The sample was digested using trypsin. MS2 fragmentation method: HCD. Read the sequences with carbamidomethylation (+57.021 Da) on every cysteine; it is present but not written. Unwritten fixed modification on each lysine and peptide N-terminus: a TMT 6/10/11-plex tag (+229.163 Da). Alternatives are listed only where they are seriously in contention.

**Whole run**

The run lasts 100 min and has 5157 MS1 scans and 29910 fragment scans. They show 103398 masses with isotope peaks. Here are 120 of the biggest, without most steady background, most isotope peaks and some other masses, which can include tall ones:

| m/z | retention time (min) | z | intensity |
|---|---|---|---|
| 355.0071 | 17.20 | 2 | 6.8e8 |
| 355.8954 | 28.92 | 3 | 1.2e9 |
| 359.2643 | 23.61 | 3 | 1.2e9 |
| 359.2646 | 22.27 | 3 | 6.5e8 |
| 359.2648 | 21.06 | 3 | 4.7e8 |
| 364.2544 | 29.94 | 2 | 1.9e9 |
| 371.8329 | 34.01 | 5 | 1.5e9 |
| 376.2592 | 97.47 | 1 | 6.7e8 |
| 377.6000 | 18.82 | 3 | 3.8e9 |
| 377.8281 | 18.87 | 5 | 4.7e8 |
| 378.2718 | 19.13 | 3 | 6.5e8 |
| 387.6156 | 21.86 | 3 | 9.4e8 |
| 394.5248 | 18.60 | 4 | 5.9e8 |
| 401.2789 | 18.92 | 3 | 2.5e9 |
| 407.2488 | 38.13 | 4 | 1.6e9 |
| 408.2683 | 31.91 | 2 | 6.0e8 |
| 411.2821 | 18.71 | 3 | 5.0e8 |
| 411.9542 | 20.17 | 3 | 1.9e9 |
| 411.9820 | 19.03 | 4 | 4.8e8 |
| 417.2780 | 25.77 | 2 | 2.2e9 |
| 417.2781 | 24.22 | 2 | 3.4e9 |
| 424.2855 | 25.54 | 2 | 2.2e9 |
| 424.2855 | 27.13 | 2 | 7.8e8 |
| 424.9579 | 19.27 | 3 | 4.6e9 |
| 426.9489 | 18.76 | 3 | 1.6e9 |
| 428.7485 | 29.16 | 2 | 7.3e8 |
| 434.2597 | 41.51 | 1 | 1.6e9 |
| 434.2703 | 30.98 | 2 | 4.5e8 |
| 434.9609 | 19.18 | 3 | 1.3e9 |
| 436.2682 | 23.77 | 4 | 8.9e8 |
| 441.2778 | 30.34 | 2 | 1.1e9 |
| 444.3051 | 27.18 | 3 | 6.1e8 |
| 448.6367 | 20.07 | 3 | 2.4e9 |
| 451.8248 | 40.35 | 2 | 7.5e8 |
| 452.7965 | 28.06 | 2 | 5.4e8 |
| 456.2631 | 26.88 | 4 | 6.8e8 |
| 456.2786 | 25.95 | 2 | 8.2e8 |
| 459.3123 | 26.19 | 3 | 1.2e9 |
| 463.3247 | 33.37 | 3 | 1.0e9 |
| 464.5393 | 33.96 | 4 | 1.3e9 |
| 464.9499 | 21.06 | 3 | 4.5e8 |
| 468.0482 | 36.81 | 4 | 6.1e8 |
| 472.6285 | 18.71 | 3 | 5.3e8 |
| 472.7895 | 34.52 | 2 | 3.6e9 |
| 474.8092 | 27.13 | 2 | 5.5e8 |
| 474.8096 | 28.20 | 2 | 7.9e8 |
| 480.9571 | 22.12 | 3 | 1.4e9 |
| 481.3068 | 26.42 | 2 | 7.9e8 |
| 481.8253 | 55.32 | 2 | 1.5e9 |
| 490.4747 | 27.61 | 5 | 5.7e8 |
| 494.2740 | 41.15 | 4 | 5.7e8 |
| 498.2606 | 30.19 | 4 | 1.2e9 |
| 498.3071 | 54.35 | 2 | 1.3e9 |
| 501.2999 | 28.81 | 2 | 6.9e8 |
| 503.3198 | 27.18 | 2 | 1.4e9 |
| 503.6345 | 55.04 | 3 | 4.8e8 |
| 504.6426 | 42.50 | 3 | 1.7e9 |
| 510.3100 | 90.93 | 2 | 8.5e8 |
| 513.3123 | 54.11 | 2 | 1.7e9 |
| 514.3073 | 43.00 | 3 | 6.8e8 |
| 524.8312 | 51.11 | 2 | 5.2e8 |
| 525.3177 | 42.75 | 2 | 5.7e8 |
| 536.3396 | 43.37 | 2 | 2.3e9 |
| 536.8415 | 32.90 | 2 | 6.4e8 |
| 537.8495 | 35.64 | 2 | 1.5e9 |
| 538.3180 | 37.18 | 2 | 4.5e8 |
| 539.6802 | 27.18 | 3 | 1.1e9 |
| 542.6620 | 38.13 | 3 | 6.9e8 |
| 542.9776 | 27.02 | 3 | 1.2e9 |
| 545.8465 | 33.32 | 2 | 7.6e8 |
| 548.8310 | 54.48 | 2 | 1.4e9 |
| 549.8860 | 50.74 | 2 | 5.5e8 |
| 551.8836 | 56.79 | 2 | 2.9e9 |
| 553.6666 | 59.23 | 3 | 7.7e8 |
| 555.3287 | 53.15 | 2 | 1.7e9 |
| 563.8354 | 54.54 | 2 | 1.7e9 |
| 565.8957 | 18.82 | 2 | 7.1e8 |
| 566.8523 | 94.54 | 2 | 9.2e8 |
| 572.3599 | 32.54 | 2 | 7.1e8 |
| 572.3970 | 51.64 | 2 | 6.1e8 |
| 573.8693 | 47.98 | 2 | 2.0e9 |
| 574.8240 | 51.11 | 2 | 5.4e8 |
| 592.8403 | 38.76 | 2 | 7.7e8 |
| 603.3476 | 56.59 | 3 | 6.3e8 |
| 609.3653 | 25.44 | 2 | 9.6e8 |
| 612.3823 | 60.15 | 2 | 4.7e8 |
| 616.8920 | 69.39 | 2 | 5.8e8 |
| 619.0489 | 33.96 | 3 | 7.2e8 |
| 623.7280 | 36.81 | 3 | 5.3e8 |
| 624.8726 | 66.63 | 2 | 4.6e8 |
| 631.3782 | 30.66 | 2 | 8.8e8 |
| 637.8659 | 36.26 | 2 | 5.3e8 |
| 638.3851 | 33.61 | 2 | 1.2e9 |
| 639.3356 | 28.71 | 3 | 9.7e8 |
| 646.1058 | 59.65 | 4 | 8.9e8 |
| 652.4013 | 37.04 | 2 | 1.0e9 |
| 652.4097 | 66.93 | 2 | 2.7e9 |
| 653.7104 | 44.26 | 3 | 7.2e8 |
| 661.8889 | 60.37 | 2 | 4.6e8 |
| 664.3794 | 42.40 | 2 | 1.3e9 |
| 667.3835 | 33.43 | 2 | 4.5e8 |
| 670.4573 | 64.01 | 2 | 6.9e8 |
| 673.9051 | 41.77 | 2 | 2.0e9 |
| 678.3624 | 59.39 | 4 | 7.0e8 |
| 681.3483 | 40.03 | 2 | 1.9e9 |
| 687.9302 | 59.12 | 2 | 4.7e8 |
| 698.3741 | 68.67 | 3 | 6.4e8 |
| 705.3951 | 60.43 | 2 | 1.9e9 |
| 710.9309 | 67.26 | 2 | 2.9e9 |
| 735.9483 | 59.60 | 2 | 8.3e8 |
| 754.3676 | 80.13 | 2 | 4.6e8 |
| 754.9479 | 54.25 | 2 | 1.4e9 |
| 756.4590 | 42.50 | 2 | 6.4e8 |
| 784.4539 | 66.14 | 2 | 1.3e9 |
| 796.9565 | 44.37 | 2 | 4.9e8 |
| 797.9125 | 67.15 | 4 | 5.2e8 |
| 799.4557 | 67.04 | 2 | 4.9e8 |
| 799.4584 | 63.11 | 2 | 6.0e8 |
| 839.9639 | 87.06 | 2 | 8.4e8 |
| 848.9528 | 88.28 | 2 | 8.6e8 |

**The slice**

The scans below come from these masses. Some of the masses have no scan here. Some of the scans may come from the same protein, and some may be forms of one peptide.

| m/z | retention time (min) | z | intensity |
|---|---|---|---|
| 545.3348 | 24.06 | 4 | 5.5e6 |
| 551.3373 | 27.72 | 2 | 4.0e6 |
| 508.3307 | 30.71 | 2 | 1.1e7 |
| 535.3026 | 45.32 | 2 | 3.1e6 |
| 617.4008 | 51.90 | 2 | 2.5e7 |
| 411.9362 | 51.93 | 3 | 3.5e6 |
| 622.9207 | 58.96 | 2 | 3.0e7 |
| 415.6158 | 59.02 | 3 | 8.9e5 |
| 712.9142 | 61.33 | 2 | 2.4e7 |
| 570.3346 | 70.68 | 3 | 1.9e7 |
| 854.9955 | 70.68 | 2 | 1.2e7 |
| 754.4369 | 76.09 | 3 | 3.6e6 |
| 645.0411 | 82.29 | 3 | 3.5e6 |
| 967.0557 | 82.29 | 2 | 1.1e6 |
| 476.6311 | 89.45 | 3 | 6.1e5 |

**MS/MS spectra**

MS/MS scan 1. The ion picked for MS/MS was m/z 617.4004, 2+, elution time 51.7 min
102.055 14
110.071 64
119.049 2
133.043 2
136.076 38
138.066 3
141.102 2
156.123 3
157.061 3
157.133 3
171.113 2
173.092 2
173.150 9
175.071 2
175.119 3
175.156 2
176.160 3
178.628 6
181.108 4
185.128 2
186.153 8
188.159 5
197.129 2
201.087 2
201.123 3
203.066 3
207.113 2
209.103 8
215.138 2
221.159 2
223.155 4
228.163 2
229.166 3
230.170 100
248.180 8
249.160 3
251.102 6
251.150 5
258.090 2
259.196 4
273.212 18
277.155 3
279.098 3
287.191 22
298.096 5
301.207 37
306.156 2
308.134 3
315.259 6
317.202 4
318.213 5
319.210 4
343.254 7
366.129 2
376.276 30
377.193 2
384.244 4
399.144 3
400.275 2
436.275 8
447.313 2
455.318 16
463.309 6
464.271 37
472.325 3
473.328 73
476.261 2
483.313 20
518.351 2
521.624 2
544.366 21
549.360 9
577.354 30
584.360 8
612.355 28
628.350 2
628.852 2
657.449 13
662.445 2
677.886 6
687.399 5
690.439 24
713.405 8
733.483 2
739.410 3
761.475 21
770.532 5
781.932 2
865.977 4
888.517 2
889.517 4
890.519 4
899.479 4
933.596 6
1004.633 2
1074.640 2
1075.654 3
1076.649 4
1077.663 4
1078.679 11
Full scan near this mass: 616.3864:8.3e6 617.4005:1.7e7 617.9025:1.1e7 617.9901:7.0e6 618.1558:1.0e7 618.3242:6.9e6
ID: AYILAPK
Assignment confidence: very high
Peak assignments: 230.17 intact tag, 473.33 y2, 136.08 immonium Y, 464.27 b2, 301.21 b1, 376.28 y1, 577.35 b3, 690.44 b4, 761.48 b5, 544.37 y3, 273.21 a1, 455.32 y2-H2O, 657.45 y4, 549.36 a3, 436.28 a2, 933.60 y6, 770.53 y5, 249.16 internal YI-CO, 157.13 internal LA-CO, 277.16 internal YI, 185.13 internal LA, 662.45 a4, 733.48 a5

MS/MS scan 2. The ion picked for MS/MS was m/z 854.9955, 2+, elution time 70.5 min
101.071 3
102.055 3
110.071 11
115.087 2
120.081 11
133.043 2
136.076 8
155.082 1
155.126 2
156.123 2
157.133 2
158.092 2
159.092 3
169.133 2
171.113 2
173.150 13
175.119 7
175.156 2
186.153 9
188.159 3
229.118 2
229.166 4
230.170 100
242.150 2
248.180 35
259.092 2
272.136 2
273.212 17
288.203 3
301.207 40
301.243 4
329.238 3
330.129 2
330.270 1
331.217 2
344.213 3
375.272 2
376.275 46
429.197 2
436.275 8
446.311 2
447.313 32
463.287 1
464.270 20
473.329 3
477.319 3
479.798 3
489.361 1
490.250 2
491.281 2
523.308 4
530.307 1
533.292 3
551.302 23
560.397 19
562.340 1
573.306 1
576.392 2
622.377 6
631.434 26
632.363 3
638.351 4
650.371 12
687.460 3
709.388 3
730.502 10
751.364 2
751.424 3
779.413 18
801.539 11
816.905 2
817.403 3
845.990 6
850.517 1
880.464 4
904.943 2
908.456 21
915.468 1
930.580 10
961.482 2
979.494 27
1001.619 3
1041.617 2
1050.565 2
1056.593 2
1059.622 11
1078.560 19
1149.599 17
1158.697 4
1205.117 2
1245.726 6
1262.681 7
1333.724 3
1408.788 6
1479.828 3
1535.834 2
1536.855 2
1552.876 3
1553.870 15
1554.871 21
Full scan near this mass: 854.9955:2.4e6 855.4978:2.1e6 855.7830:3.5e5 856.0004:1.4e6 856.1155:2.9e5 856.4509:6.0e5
ID: AYSVEEAVALAK
Assignment confidence: very high
Peak assignments: 230.17 intact tag, 376.28 y1, 301.21 b1, 447.31 y2, 979.49 b7, 631.43 y4, 551.30 b3, 908.46 b6, 464.27 b2, 1078.56 b8, 560.40 y3, 779.41 b5, 273.21 a1, 1149.60 b9, 650.37 b4, 1059.62 y8, 801.54 y6, 730.50 y5, 930.58 y7, 136.08 immonium Y, 436.28 a2, 1262.68 b10, 622.38 a4, 1408.79 y11, 1245.73 y10, 845.99 precursor-H2O 2+, 880.46 a6, 523.31 a3, 1158.70 y9, 1333.72 b11, 632.36 b4-H2O, 533.29 b3-H2O, 102.06 immonium E, 171.11 internal AV, 330.13 internal EEA, 259.09 internal EE, 961.48 b7-H2O, 242.15 internal AVA, 229.12 internal VE, 429.20 internal VEEA, 1050.57 a8, 1041.62 y8-H2O

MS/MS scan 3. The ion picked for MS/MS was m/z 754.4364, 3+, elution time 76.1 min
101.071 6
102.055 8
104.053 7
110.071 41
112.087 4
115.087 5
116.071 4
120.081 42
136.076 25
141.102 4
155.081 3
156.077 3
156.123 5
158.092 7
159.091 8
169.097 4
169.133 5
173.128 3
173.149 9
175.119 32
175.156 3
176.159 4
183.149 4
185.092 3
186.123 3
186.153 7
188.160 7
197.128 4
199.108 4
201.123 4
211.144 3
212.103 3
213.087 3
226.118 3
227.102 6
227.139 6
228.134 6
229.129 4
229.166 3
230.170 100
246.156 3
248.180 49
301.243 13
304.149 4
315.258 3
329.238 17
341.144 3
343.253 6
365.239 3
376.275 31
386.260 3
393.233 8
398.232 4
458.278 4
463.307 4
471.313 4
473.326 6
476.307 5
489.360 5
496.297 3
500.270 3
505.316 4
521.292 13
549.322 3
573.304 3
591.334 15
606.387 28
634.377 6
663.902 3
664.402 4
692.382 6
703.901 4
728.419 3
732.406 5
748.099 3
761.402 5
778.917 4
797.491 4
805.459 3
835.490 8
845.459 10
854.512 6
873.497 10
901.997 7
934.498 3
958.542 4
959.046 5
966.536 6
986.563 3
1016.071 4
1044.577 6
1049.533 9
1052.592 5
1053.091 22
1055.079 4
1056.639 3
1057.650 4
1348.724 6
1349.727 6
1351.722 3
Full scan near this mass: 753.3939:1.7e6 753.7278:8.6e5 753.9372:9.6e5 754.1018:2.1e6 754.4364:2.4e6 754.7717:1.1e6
ID: VFDTLEDKGPELIVAR as its M+1 isotope
Assignment confidence: very high
Peak assignments: 230.17 intact tag, 120.08 immonium F, 175.12 y1, 606.39 y9 2+, 329.24 b1, 591.33 b3, 301.24 a1, 845.46 b11 2+, 1049.53 b7, 102.06 immonium E, 835.49 y13 2+, 158.09 y1-NH3, 902.00 b12 2+, 966.54 y15 2+, 692.38 b4, 854.51 y8, 732.41 b9 2+, 959.05 b13 2+ isotope, 476.31 b2, 703.90 b8 2+, 112.09 immonium R-NH3, 229.13 y2-NH3, 958.54 b13 2+, 664.40 y10 2+ isotope, 797.49 y7, 663.90 y10 2+, 246.16 y2, 748.10 precursor-H2O 3+, 805.46 b5, 728.42 y11 2+

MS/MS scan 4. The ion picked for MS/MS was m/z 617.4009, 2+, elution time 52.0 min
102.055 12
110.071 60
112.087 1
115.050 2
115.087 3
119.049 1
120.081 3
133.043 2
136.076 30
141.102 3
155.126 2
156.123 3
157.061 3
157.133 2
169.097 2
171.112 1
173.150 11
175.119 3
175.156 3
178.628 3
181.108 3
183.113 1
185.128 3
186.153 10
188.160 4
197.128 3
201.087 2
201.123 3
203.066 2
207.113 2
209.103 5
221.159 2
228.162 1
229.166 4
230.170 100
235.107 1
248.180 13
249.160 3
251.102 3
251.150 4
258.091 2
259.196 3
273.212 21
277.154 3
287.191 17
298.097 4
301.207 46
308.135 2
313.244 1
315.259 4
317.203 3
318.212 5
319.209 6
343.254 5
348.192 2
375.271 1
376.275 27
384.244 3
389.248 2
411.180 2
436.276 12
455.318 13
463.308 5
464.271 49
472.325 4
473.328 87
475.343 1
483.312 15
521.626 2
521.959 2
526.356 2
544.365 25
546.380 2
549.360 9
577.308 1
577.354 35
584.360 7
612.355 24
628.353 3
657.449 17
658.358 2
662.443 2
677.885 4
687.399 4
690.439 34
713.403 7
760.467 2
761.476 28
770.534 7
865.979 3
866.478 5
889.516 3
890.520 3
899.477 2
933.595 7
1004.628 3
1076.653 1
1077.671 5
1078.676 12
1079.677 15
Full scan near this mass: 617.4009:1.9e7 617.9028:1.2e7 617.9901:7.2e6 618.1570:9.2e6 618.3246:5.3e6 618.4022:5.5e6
Same precursor as scan 1 and at about the same time. Shared peaks include scan 1's b4, b5, y1, y2, y3, y4, y5 and y6.
ID: AYILAPK
Assignment confidence: very high
Peak assignments: 230.17 intact tag, 473.33 y2, 464.27 b2, 301.21 b1, 577.35 b3, 690.44 b4, 136.08 immonium Y, 761.48 b5, 376.28 y1, 544.37 y3, 273.21 a1, 657.45 y4, 455.32 y2-H2O, 436.28 a2, 549.36 a3, 770.53 y5, 933.60 y6, 249.16 internal YI-CO, 277.15 internal YI, 185.13 internal LA, 141.10 internal AP-CO, 662.44 a4, 157.13 internal LA-CO, 526.36 y3-H2O, 169.10 internal AP

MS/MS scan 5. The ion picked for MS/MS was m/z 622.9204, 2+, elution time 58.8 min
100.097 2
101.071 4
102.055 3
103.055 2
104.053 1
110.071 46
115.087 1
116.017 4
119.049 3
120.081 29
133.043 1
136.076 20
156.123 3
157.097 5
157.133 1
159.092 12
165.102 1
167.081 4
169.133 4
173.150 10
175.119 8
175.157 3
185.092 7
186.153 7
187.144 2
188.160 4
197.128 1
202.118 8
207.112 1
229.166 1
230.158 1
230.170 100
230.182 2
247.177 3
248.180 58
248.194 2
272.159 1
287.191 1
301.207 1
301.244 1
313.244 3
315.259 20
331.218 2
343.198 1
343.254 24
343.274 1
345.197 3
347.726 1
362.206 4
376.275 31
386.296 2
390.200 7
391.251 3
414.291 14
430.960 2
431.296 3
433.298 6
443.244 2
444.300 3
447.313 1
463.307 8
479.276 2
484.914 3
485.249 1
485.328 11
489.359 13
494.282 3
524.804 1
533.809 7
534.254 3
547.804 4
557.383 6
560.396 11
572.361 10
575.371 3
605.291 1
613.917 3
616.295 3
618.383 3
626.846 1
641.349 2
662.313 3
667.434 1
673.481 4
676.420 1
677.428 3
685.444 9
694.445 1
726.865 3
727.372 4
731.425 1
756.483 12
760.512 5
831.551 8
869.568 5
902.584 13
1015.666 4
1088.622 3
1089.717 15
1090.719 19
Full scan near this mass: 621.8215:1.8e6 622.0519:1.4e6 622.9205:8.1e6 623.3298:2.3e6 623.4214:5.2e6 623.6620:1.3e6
ID: IAASLALK
Assignment confidence: high
Peak assignments: 230.17 intact tag, 376.28 y1, 343.25 b1, 315.26 a1, 414.29 b2, 489.36 y2, 902.58 y7, 756.48 b6, 485.33 b3, 560.40 y3, 572.36 b4, 685.44 b5, 831.55 y6, 760.51 y5, 869.57 b7, 673.48 y4, 613.92 precursor-H2O 2+, 386.30 a2, 667.43 b5-H2O, 272.16 internal ASL, 343.20 internal AASL

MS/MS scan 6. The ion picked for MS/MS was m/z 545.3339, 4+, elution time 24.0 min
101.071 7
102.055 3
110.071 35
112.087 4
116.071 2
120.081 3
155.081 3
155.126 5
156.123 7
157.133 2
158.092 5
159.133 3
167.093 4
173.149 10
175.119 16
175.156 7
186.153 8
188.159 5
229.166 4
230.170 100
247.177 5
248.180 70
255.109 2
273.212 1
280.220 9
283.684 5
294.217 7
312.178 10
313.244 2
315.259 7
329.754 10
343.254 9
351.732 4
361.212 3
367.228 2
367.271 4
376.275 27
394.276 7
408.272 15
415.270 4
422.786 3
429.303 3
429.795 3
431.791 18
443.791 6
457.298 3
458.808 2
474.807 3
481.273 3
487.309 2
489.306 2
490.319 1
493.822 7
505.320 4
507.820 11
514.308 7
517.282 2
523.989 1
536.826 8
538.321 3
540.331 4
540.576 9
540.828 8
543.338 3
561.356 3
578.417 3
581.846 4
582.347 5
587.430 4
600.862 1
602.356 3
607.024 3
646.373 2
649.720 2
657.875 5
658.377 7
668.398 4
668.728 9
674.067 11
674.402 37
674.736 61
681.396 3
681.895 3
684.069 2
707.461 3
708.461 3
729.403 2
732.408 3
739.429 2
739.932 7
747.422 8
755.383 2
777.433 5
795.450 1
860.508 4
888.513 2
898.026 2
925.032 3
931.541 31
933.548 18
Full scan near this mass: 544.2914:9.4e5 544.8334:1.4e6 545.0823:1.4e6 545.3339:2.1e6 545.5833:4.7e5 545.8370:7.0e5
ID: KVEAQANDEKK as its M+2 isotope
Assignment confidence: very high
Peak assignments: 230.17 intact tag, 376.28 y1, 431.79 y3 2+, 408.27 b3 2+, 507.82 b5 2+, 540.58 precursor-NH3 4+, 540.83 precursor-NH3 4+ isotope, 294.22 b1 2+, 658.38 b8 2+ isotope, 101.07 immonium Q, 443.79 b4 2+, 657.88 b8 2+, 582.35 y6 2+ isotope, 367.27 y2 2+, 581.85 y6 2+, 540.33 precursor-H2O 4+, 587.43 b1, 102.06 immonium E, 681.90 y8 2+ isotope, 681.40 y8 2+, 543.34 b6 2+, 422.79 y3-H2O 2+, 489.31 y4 2+, 795.45 y10 2+

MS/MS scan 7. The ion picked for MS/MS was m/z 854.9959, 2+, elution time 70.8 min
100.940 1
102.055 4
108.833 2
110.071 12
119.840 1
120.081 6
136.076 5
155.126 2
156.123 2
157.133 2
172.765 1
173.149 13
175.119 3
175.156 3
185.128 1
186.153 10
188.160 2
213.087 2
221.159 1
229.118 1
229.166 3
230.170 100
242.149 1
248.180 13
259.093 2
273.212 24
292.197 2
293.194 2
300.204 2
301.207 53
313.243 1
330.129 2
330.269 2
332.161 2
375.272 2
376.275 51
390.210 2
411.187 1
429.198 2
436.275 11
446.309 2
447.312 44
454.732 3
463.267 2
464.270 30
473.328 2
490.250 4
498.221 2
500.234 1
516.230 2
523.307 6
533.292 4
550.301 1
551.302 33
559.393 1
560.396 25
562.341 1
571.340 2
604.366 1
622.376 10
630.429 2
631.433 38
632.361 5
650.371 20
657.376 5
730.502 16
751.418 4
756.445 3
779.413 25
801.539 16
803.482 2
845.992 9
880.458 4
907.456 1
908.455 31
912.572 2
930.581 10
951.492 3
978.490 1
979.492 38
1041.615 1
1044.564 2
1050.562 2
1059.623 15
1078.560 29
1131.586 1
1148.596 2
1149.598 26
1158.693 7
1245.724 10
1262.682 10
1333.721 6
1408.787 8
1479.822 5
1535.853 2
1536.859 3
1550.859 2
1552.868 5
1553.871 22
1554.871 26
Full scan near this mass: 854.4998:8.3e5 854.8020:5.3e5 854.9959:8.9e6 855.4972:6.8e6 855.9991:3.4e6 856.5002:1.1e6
Same precursor as scan 2 and at about the same time. The peaks in common include scan 2's y4, y5, y6, y7, y8, y9, y10 and y11.
ID: AYSVEEAVALAK
Assignment confidence: very high
Peak assignments: 230.17 intact tag, 301.21 b1, 376.28 y1, 447.31 y2, 631.43 y4, 979.49 b7, 551.30 b3, 908.46 b6, 464.27 b2, 1078.56 b8, 1149.60 b9, 560.40 y3, 779.41 b5, 273.21 a1, 650.37 b4, 730.50 y5, 801.54 y6, 1059.62 y8, 436.28 a2, 930.58 y7, 1262.68 b10, 1245.72 y10, 622.38 a4, 845.99 precursor-H2O 2+, 1408.79 y11, 1158.69 y9, 1333.72 b11, 523.31 a3, 136.08 immonium Y, 632.36 b4-H2O, 880.46 a6, 533.29 b3-H2O, 102.06 immonium E, 751.42 a5, 951.49 a7, 330.13 internal EEA, 1050.56 a8, 259.09 internal EE, 571.34 y9-NH3 2+, 157.13 internal AL-CO, 429.20 internal VEEA, 912.57 y7-H2O, 1041.62 y8-H2O, 242.15 internal AVA, 185.13 internal AL, 229.12 internal VE, 1131.59 b9-H2O

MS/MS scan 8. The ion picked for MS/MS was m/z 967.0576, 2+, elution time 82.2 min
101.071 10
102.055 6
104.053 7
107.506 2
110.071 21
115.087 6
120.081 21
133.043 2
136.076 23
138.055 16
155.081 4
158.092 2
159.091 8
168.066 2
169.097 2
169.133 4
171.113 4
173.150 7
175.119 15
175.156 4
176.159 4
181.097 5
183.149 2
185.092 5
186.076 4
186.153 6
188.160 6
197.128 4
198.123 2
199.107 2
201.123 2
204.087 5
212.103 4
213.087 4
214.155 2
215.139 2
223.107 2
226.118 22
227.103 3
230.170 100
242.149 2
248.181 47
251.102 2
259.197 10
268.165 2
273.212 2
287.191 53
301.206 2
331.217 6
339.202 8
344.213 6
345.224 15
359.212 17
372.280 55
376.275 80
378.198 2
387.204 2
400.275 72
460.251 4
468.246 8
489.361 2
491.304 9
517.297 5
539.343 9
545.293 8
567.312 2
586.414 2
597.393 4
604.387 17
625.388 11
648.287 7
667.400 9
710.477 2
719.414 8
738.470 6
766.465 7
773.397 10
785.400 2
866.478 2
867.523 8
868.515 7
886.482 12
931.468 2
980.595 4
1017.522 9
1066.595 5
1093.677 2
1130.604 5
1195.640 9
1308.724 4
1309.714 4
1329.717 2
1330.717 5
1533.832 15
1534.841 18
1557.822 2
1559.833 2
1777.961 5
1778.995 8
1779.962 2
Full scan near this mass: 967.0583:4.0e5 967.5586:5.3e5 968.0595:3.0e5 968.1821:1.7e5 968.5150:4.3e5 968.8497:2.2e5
ID: GIPQIEVTFDIDK
Assignment confidence: very high
Peak assignments: 230.17 intact tag, 376.28 y1, 400.28 b2, 372.28 a2, 287.19 b1, 120.08 immonium F, 1534.84 y11 isotope, 604.39 y3, 1533.83 y11, 625.39 b4, 101.07 immonium Q, 259.20 a1, 1195.64 y8, 491.30 y2, 468.25 internal PQIE, 867.52 b6, 339.20 internal IPQ, 719.41 y4, 738.47 b5, 102.06 immonium E, 1066.60 y7, 1308.72 y9, 597.39 a4, 1329.72 b10, 710.48 a5, 866.48 y5, 1557.82 b12, 567.31 internal PQIEV

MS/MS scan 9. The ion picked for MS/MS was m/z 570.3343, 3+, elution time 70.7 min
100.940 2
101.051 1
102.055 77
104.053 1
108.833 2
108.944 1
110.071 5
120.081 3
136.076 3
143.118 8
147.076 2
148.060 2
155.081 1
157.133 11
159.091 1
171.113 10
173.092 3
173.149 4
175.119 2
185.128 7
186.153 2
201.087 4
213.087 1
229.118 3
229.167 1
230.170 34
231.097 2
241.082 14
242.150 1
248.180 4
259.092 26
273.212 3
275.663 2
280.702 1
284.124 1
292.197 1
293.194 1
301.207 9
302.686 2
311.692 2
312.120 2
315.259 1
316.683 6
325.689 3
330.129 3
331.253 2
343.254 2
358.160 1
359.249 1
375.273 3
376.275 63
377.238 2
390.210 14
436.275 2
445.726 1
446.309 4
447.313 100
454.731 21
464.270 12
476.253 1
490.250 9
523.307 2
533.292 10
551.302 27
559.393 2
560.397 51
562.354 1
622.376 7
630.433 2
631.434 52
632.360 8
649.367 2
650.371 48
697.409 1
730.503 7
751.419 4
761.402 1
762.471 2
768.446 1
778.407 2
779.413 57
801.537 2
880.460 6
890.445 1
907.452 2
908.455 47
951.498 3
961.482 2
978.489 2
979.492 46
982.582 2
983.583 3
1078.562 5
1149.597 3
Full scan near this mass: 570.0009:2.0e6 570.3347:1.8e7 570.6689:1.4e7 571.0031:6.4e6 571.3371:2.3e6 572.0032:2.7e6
Same neutral mass as scan 7, at another charge and at about the same time. Shared peaks include scan 7's b8, b9, y1, y2, y3, y4, y5 and y6.
ID: AYSVEEAVALAK
Assignment confidence: very high
Peak assignments: 447.31 y2, 102.06 immonium E, 376.28 y1, 779.41 b5, 631.43 y4, 560.40 y3, 650.37 b4, 908.46 b6, 979.49 b7, 230.17 intact tag, 551.30 b3, 259.09 internal EE, 241.08 internal EE-H2O, 464.27 b2, 157.13 internal AL-CO, 171.11 internal AV, 533.29 b3-H2O, 301.21 b1, 632.36 b4-H2O, 143.12 internal AV-CO, 185.13 internal AL, 730.50 y5, 622.38 a4, 880.46 a6, 1078.56 b8, 201.09 internal EA, 751.42 a5, 136.08 immonium Y, 1149.60 b9, 229.12 internal VE, 951.50 a7, 330.13 internal EEA, 173.09 internal EA-CO, 273.21 a1, 231.10 internal EE-CO, 961.48 b7-H2O, 523.31 a3, 312.12 internal EEA-H2O, 801.54 y6, 436.28 a2, 242.15 internal AVA, 359.25 y1-NH3, 280.70 y3 2+, 358.16 internal VEE, 890.45 b6-H2O, 761.40 b5-H2O

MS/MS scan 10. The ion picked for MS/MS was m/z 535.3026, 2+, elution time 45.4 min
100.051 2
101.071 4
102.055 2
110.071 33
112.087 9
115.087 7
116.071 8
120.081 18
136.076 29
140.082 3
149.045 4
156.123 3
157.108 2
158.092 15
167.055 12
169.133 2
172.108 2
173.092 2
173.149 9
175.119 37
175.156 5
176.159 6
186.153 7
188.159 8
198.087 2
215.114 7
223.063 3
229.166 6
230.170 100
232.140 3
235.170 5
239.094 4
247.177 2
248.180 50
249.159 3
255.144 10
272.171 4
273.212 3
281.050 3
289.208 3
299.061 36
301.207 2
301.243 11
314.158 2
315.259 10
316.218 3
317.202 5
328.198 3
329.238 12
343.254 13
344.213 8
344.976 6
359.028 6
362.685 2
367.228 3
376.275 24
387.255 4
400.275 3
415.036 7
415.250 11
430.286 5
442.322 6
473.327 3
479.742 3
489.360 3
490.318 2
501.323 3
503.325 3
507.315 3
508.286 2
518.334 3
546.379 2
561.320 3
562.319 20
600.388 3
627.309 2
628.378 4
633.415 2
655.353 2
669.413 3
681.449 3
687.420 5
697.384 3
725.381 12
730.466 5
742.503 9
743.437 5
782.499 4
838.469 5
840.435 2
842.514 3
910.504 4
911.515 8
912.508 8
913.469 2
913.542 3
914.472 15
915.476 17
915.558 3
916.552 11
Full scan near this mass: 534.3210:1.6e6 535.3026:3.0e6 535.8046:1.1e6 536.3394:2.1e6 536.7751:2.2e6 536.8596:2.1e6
ID: NAFYIGR
Assignment confidence: high
Peak assignments: 230.17 intact tag, 175.12 y1, 136.08 immonium Y, 562.32 b3, 120.08 immonium F, 158.09 y1-NH3, 725.38 b4, 415.25 b2, 112.09 immonium R-NH3, 344.21 b1, 215.11 y2-NH3, 838.47 b5, 387.26 a2, 232.14 y2, 697.38 a4, 328.20 y3-NH3, 316.22 a1, 655.35 y5, 157.11 y1-H2O, 508.29 y4

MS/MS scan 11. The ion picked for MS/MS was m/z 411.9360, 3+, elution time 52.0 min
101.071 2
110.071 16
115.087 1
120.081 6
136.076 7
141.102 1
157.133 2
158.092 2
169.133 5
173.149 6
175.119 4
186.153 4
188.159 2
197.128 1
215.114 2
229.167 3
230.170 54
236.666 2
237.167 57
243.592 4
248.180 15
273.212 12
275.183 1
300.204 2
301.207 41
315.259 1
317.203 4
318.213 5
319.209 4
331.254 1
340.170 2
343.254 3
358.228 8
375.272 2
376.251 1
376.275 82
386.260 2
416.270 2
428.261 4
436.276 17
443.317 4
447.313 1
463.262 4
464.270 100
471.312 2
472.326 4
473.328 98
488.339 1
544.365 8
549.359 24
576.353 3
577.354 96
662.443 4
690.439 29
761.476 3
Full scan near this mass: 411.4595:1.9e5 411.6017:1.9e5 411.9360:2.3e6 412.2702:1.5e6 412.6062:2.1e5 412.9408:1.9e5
The same neutral mass as scan 1, in a different charge state and at about the same time. The peaks in common include scan 1's b1, b2, b3, b4, b5, y1, y2 and y3.
ID: AYILAPK
Assignment confidence: very high
Peak assignments: 464.27 b2, 473.33 y2, 577.35 b3, 376.28 y1, 237.17 y2 2+, 230.17 intact tag, 301.21 b1, 690.44 b4, 549.36 a3, 436.28 a2, 273.21 a1, 544.37 y3, 136.08 immonium Y, 662.44 a4, 761.48 b5

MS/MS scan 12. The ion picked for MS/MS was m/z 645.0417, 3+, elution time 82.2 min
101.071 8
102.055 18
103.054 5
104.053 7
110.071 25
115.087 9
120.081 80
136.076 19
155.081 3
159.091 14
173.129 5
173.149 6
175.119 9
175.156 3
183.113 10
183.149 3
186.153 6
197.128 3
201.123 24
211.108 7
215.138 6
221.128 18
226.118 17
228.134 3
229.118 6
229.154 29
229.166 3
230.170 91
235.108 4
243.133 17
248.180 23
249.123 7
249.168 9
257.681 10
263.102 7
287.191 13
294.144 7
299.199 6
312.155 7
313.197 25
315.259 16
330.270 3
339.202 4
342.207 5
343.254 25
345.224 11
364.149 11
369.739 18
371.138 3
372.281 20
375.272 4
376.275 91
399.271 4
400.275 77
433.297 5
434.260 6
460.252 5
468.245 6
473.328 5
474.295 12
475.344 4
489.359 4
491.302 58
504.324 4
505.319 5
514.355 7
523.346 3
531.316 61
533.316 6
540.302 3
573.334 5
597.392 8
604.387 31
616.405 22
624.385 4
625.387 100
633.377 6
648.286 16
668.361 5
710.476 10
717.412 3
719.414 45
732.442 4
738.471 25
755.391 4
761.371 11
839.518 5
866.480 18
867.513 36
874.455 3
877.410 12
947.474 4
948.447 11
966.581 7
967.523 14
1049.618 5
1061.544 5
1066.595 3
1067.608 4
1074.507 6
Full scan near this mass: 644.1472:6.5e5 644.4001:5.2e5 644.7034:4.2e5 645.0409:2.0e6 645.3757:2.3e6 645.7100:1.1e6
Same neutral mass as scan 8, in a different charge state and at about the same time. The peaks in common include scan 8's b5, b6, y1, y2, y3, y4, y5 and y7.
ID: GIPQIEVTFDIDK
Assignment confidence: very high
Peak assignments: 625.39 b4, 376.28 y1, 230.17 intact tag, 120.08 immonium F, 400.28 b2, 491.30 y2, 719.41 y4, 867.51 b6, 604.39 y3, 738.47 b5, 201.12 internal VT, 372.28 a2, 866.48 y5, 102.06 immonium E, 221.13 internal TF-CO, 226.12 internal PQ, 243.13 internal IE, 967.52 y6, 287.19 b1, 364.15 internal TFD, 710.48 a5, 183.11 internal VT-H2O, 101.07 immonium Q, 597.39 a4, 263.10 internal FD, 249.12 internal TF, 966.58 b7, 211.11 internal EV-H2O, 468.25 internal PQIE, 215.14 internal IE-CO, 229.12 internal EV, 173.13 internal VT-CO, 668.36 internal PQIEVT, 1049.62 b8-H2O, 839.52 a6, 235.11 internal FD-CO, 339.20 internal IPQ, 1067.61 y7 isotope, 1066.60 y7

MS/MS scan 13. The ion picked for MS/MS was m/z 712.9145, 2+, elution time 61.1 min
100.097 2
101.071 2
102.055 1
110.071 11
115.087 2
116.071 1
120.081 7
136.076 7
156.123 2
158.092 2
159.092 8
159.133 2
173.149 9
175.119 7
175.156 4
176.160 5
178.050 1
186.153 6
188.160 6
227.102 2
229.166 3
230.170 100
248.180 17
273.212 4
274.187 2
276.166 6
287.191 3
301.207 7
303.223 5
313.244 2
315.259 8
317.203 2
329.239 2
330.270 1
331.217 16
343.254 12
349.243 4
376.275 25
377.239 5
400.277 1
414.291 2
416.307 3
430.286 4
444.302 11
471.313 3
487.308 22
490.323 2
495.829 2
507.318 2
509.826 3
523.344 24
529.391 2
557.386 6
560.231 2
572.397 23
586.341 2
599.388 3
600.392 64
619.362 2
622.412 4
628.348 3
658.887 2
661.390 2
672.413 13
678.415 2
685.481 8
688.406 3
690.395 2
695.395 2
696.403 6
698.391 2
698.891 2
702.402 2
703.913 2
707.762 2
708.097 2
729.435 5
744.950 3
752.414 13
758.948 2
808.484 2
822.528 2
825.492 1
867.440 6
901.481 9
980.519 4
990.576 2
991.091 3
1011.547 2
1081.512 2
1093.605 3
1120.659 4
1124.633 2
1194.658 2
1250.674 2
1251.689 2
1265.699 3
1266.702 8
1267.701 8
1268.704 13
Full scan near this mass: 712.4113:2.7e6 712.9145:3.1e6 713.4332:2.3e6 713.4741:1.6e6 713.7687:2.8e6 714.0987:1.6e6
ID: TLLDGGDFK as its M+1 isotope
Assignment confidence: high
Source protein: Keratin 18b (LOC100696071, I3KTF3) (or a close relative)
Peak assignments: 230.17 intact tag, 376.28 y1, 523.34 y2, 331.22 b1, 672.41 b4, 752.41 y5, 444.30 b2, 901.48 b7, 120.08 immonium F, 867.44 y6, 696.40 y4 isotope, 557.39 b3, 729.44 b5, 303.22 a1, 980.52 y7, 416.31 a2, 1093.61 y8, 529.39 a3, 695.40 y4

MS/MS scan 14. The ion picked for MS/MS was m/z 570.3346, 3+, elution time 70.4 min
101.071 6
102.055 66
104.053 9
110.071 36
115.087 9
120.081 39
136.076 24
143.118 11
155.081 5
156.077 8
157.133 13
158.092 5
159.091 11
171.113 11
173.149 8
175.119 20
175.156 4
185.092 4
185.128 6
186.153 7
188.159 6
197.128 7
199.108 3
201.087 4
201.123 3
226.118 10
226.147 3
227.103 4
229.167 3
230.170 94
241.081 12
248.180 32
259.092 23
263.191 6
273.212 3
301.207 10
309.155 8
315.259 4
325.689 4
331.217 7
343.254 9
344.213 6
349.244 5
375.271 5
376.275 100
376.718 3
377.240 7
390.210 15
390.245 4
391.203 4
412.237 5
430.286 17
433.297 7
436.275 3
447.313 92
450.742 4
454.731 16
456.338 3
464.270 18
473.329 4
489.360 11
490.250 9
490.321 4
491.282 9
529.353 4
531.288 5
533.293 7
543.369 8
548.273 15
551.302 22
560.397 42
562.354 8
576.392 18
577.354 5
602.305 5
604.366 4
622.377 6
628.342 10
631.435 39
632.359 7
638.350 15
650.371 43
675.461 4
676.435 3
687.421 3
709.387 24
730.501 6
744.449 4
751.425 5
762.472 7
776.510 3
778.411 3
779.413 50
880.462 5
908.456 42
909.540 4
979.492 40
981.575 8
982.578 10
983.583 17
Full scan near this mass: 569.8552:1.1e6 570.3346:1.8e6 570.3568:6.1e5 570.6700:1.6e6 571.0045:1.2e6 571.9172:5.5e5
The same precursor as scan 9 and at about the same time. Shared peaks include scan 9's b5, b6, b7, y1, y2, y3, y4 and y5.
ID: AYSVEEAVALAK
Assignment confidence: very high
Peak assignments: 376.28 y1, 230.17 intact tag, 447.31 y2, 102.06 immonium E, 779.41 b5, 650.37 b4, 908.46 b6, 560.40 y3, 979.49 b7, 631.44 y4, 136.08 immonium Y, 259.09 internal EE, 551.30 b3, 464.27 b2, 430.29 y2-NH3, 157.13 internal AL-CO, 241.08 internal EE-H2O, 171.11 internal AV, 143.12 internal AV-CO, 301.21 b1, 543.37 y3-NH3, 632.36 b4-H2O, 533.29 b3-H2O, 622.38 a4, 730.50 y5, 185.13 internal AL, 880.46 a6, 201.09 internal EA, 273.21 a1, 436.28 a2

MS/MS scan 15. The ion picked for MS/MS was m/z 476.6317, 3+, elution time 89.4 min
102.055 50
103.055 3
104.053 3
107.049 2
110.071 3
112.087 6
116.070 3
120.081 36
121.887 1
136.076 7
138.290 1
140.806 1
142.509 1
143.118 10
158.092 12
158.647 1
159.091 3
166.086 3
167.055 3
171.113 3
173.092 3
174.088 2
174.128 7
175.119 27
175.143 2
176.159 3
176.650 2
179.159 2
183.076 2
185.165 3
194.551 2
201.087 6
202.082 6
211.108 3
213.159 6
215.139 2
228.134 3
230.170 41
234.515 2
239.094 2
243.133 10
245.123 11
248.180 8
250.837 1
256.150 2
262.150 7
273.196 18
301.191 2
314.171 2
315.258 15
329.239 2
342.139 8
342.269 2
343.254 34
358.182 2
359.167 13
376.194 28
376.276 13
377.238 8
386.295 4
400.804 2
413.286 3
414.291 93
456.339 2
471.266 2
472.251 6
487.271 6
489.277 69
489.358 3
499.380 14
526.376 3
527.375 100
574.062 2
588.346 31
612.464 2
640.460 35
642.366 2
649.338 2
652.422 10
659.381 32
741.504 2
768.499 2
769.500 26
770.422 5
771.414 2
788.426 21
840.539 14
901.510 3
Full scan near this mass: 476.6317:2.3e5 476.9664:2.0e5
ID: IAILEAVLNSR
Assignment confidence: very high
Peak assignments: 527.38 b3, 414.29 b2, 489.28 y4, 102.06 immonium E, 230.17 intact tag, 640.46 b4, 343.25 b1, 659.38 y6, 588.35 y5, 376.19 y3, 175.12 y1, 769.50 b5, 788.43 y7, 315.26 a1, 499.38 a3, 840.54 b6, 359.17 y3-NH3, 158.09 y1-NH3, 245.12 y2-NH3, 143.12 internal AV-CO, 243.13 internal LE, 262.15 y2, 472.25 y4-NH3, 112.09 immonium R-NH3, 213.16 internal VL, 201.09 internal EA, 202.08 internal NS, 770.42 y7-H2O, 386.30 a2, 185.17 internal VL-CO, 228.13 internal LN, 171.11 internal AV, 901.51 y8, 173.09 internal EA-CO, 612.46 a4, 183.08 internal EA-H2O, 741.50 a5, 314.17 internal LEA, 471.27 y4-H2O, 215.14 internal LE-CO, 174.09 internal NS-CO, 358.18 y3-H2O

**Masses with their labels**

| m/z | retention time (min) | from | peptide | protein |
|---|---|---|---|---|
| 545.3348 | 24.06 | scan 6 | KVEAQANDEKK as its M+2 isotope | - |
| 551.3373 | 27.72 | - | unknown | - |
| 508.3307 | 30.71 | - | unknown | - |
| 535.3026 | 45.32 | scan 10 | NAFYIGR | - |
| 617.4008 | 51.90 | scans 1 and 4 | AYILAPK | - |
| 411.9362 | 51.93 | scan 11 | AYILAPK | - |
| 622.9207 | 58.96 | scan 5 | IAASLALK | - |
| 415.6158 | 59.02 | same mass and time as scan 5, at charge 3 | IAASLALK | - |
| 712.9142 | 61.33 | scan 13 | TLLDGGDFK as its M+1 isotope | Keratin 18b (I3KTF3) (or a close relative) |
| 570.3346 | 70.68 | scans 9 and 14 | AYSVEEAVALAK | - |
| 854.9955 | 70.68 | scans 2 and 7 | AYSVEEAVALAK | - |
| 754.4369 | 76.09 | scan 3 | VFDTLEDKGPELIVAR as its M+1 isotope | - |
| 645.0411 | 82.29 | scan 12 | GIPQIEVTFDIDK | - |
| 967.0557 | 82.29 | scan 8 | GIPQIEVTFDIDK | - |
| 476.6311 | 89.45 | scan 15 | IAILEAVLNSR | - |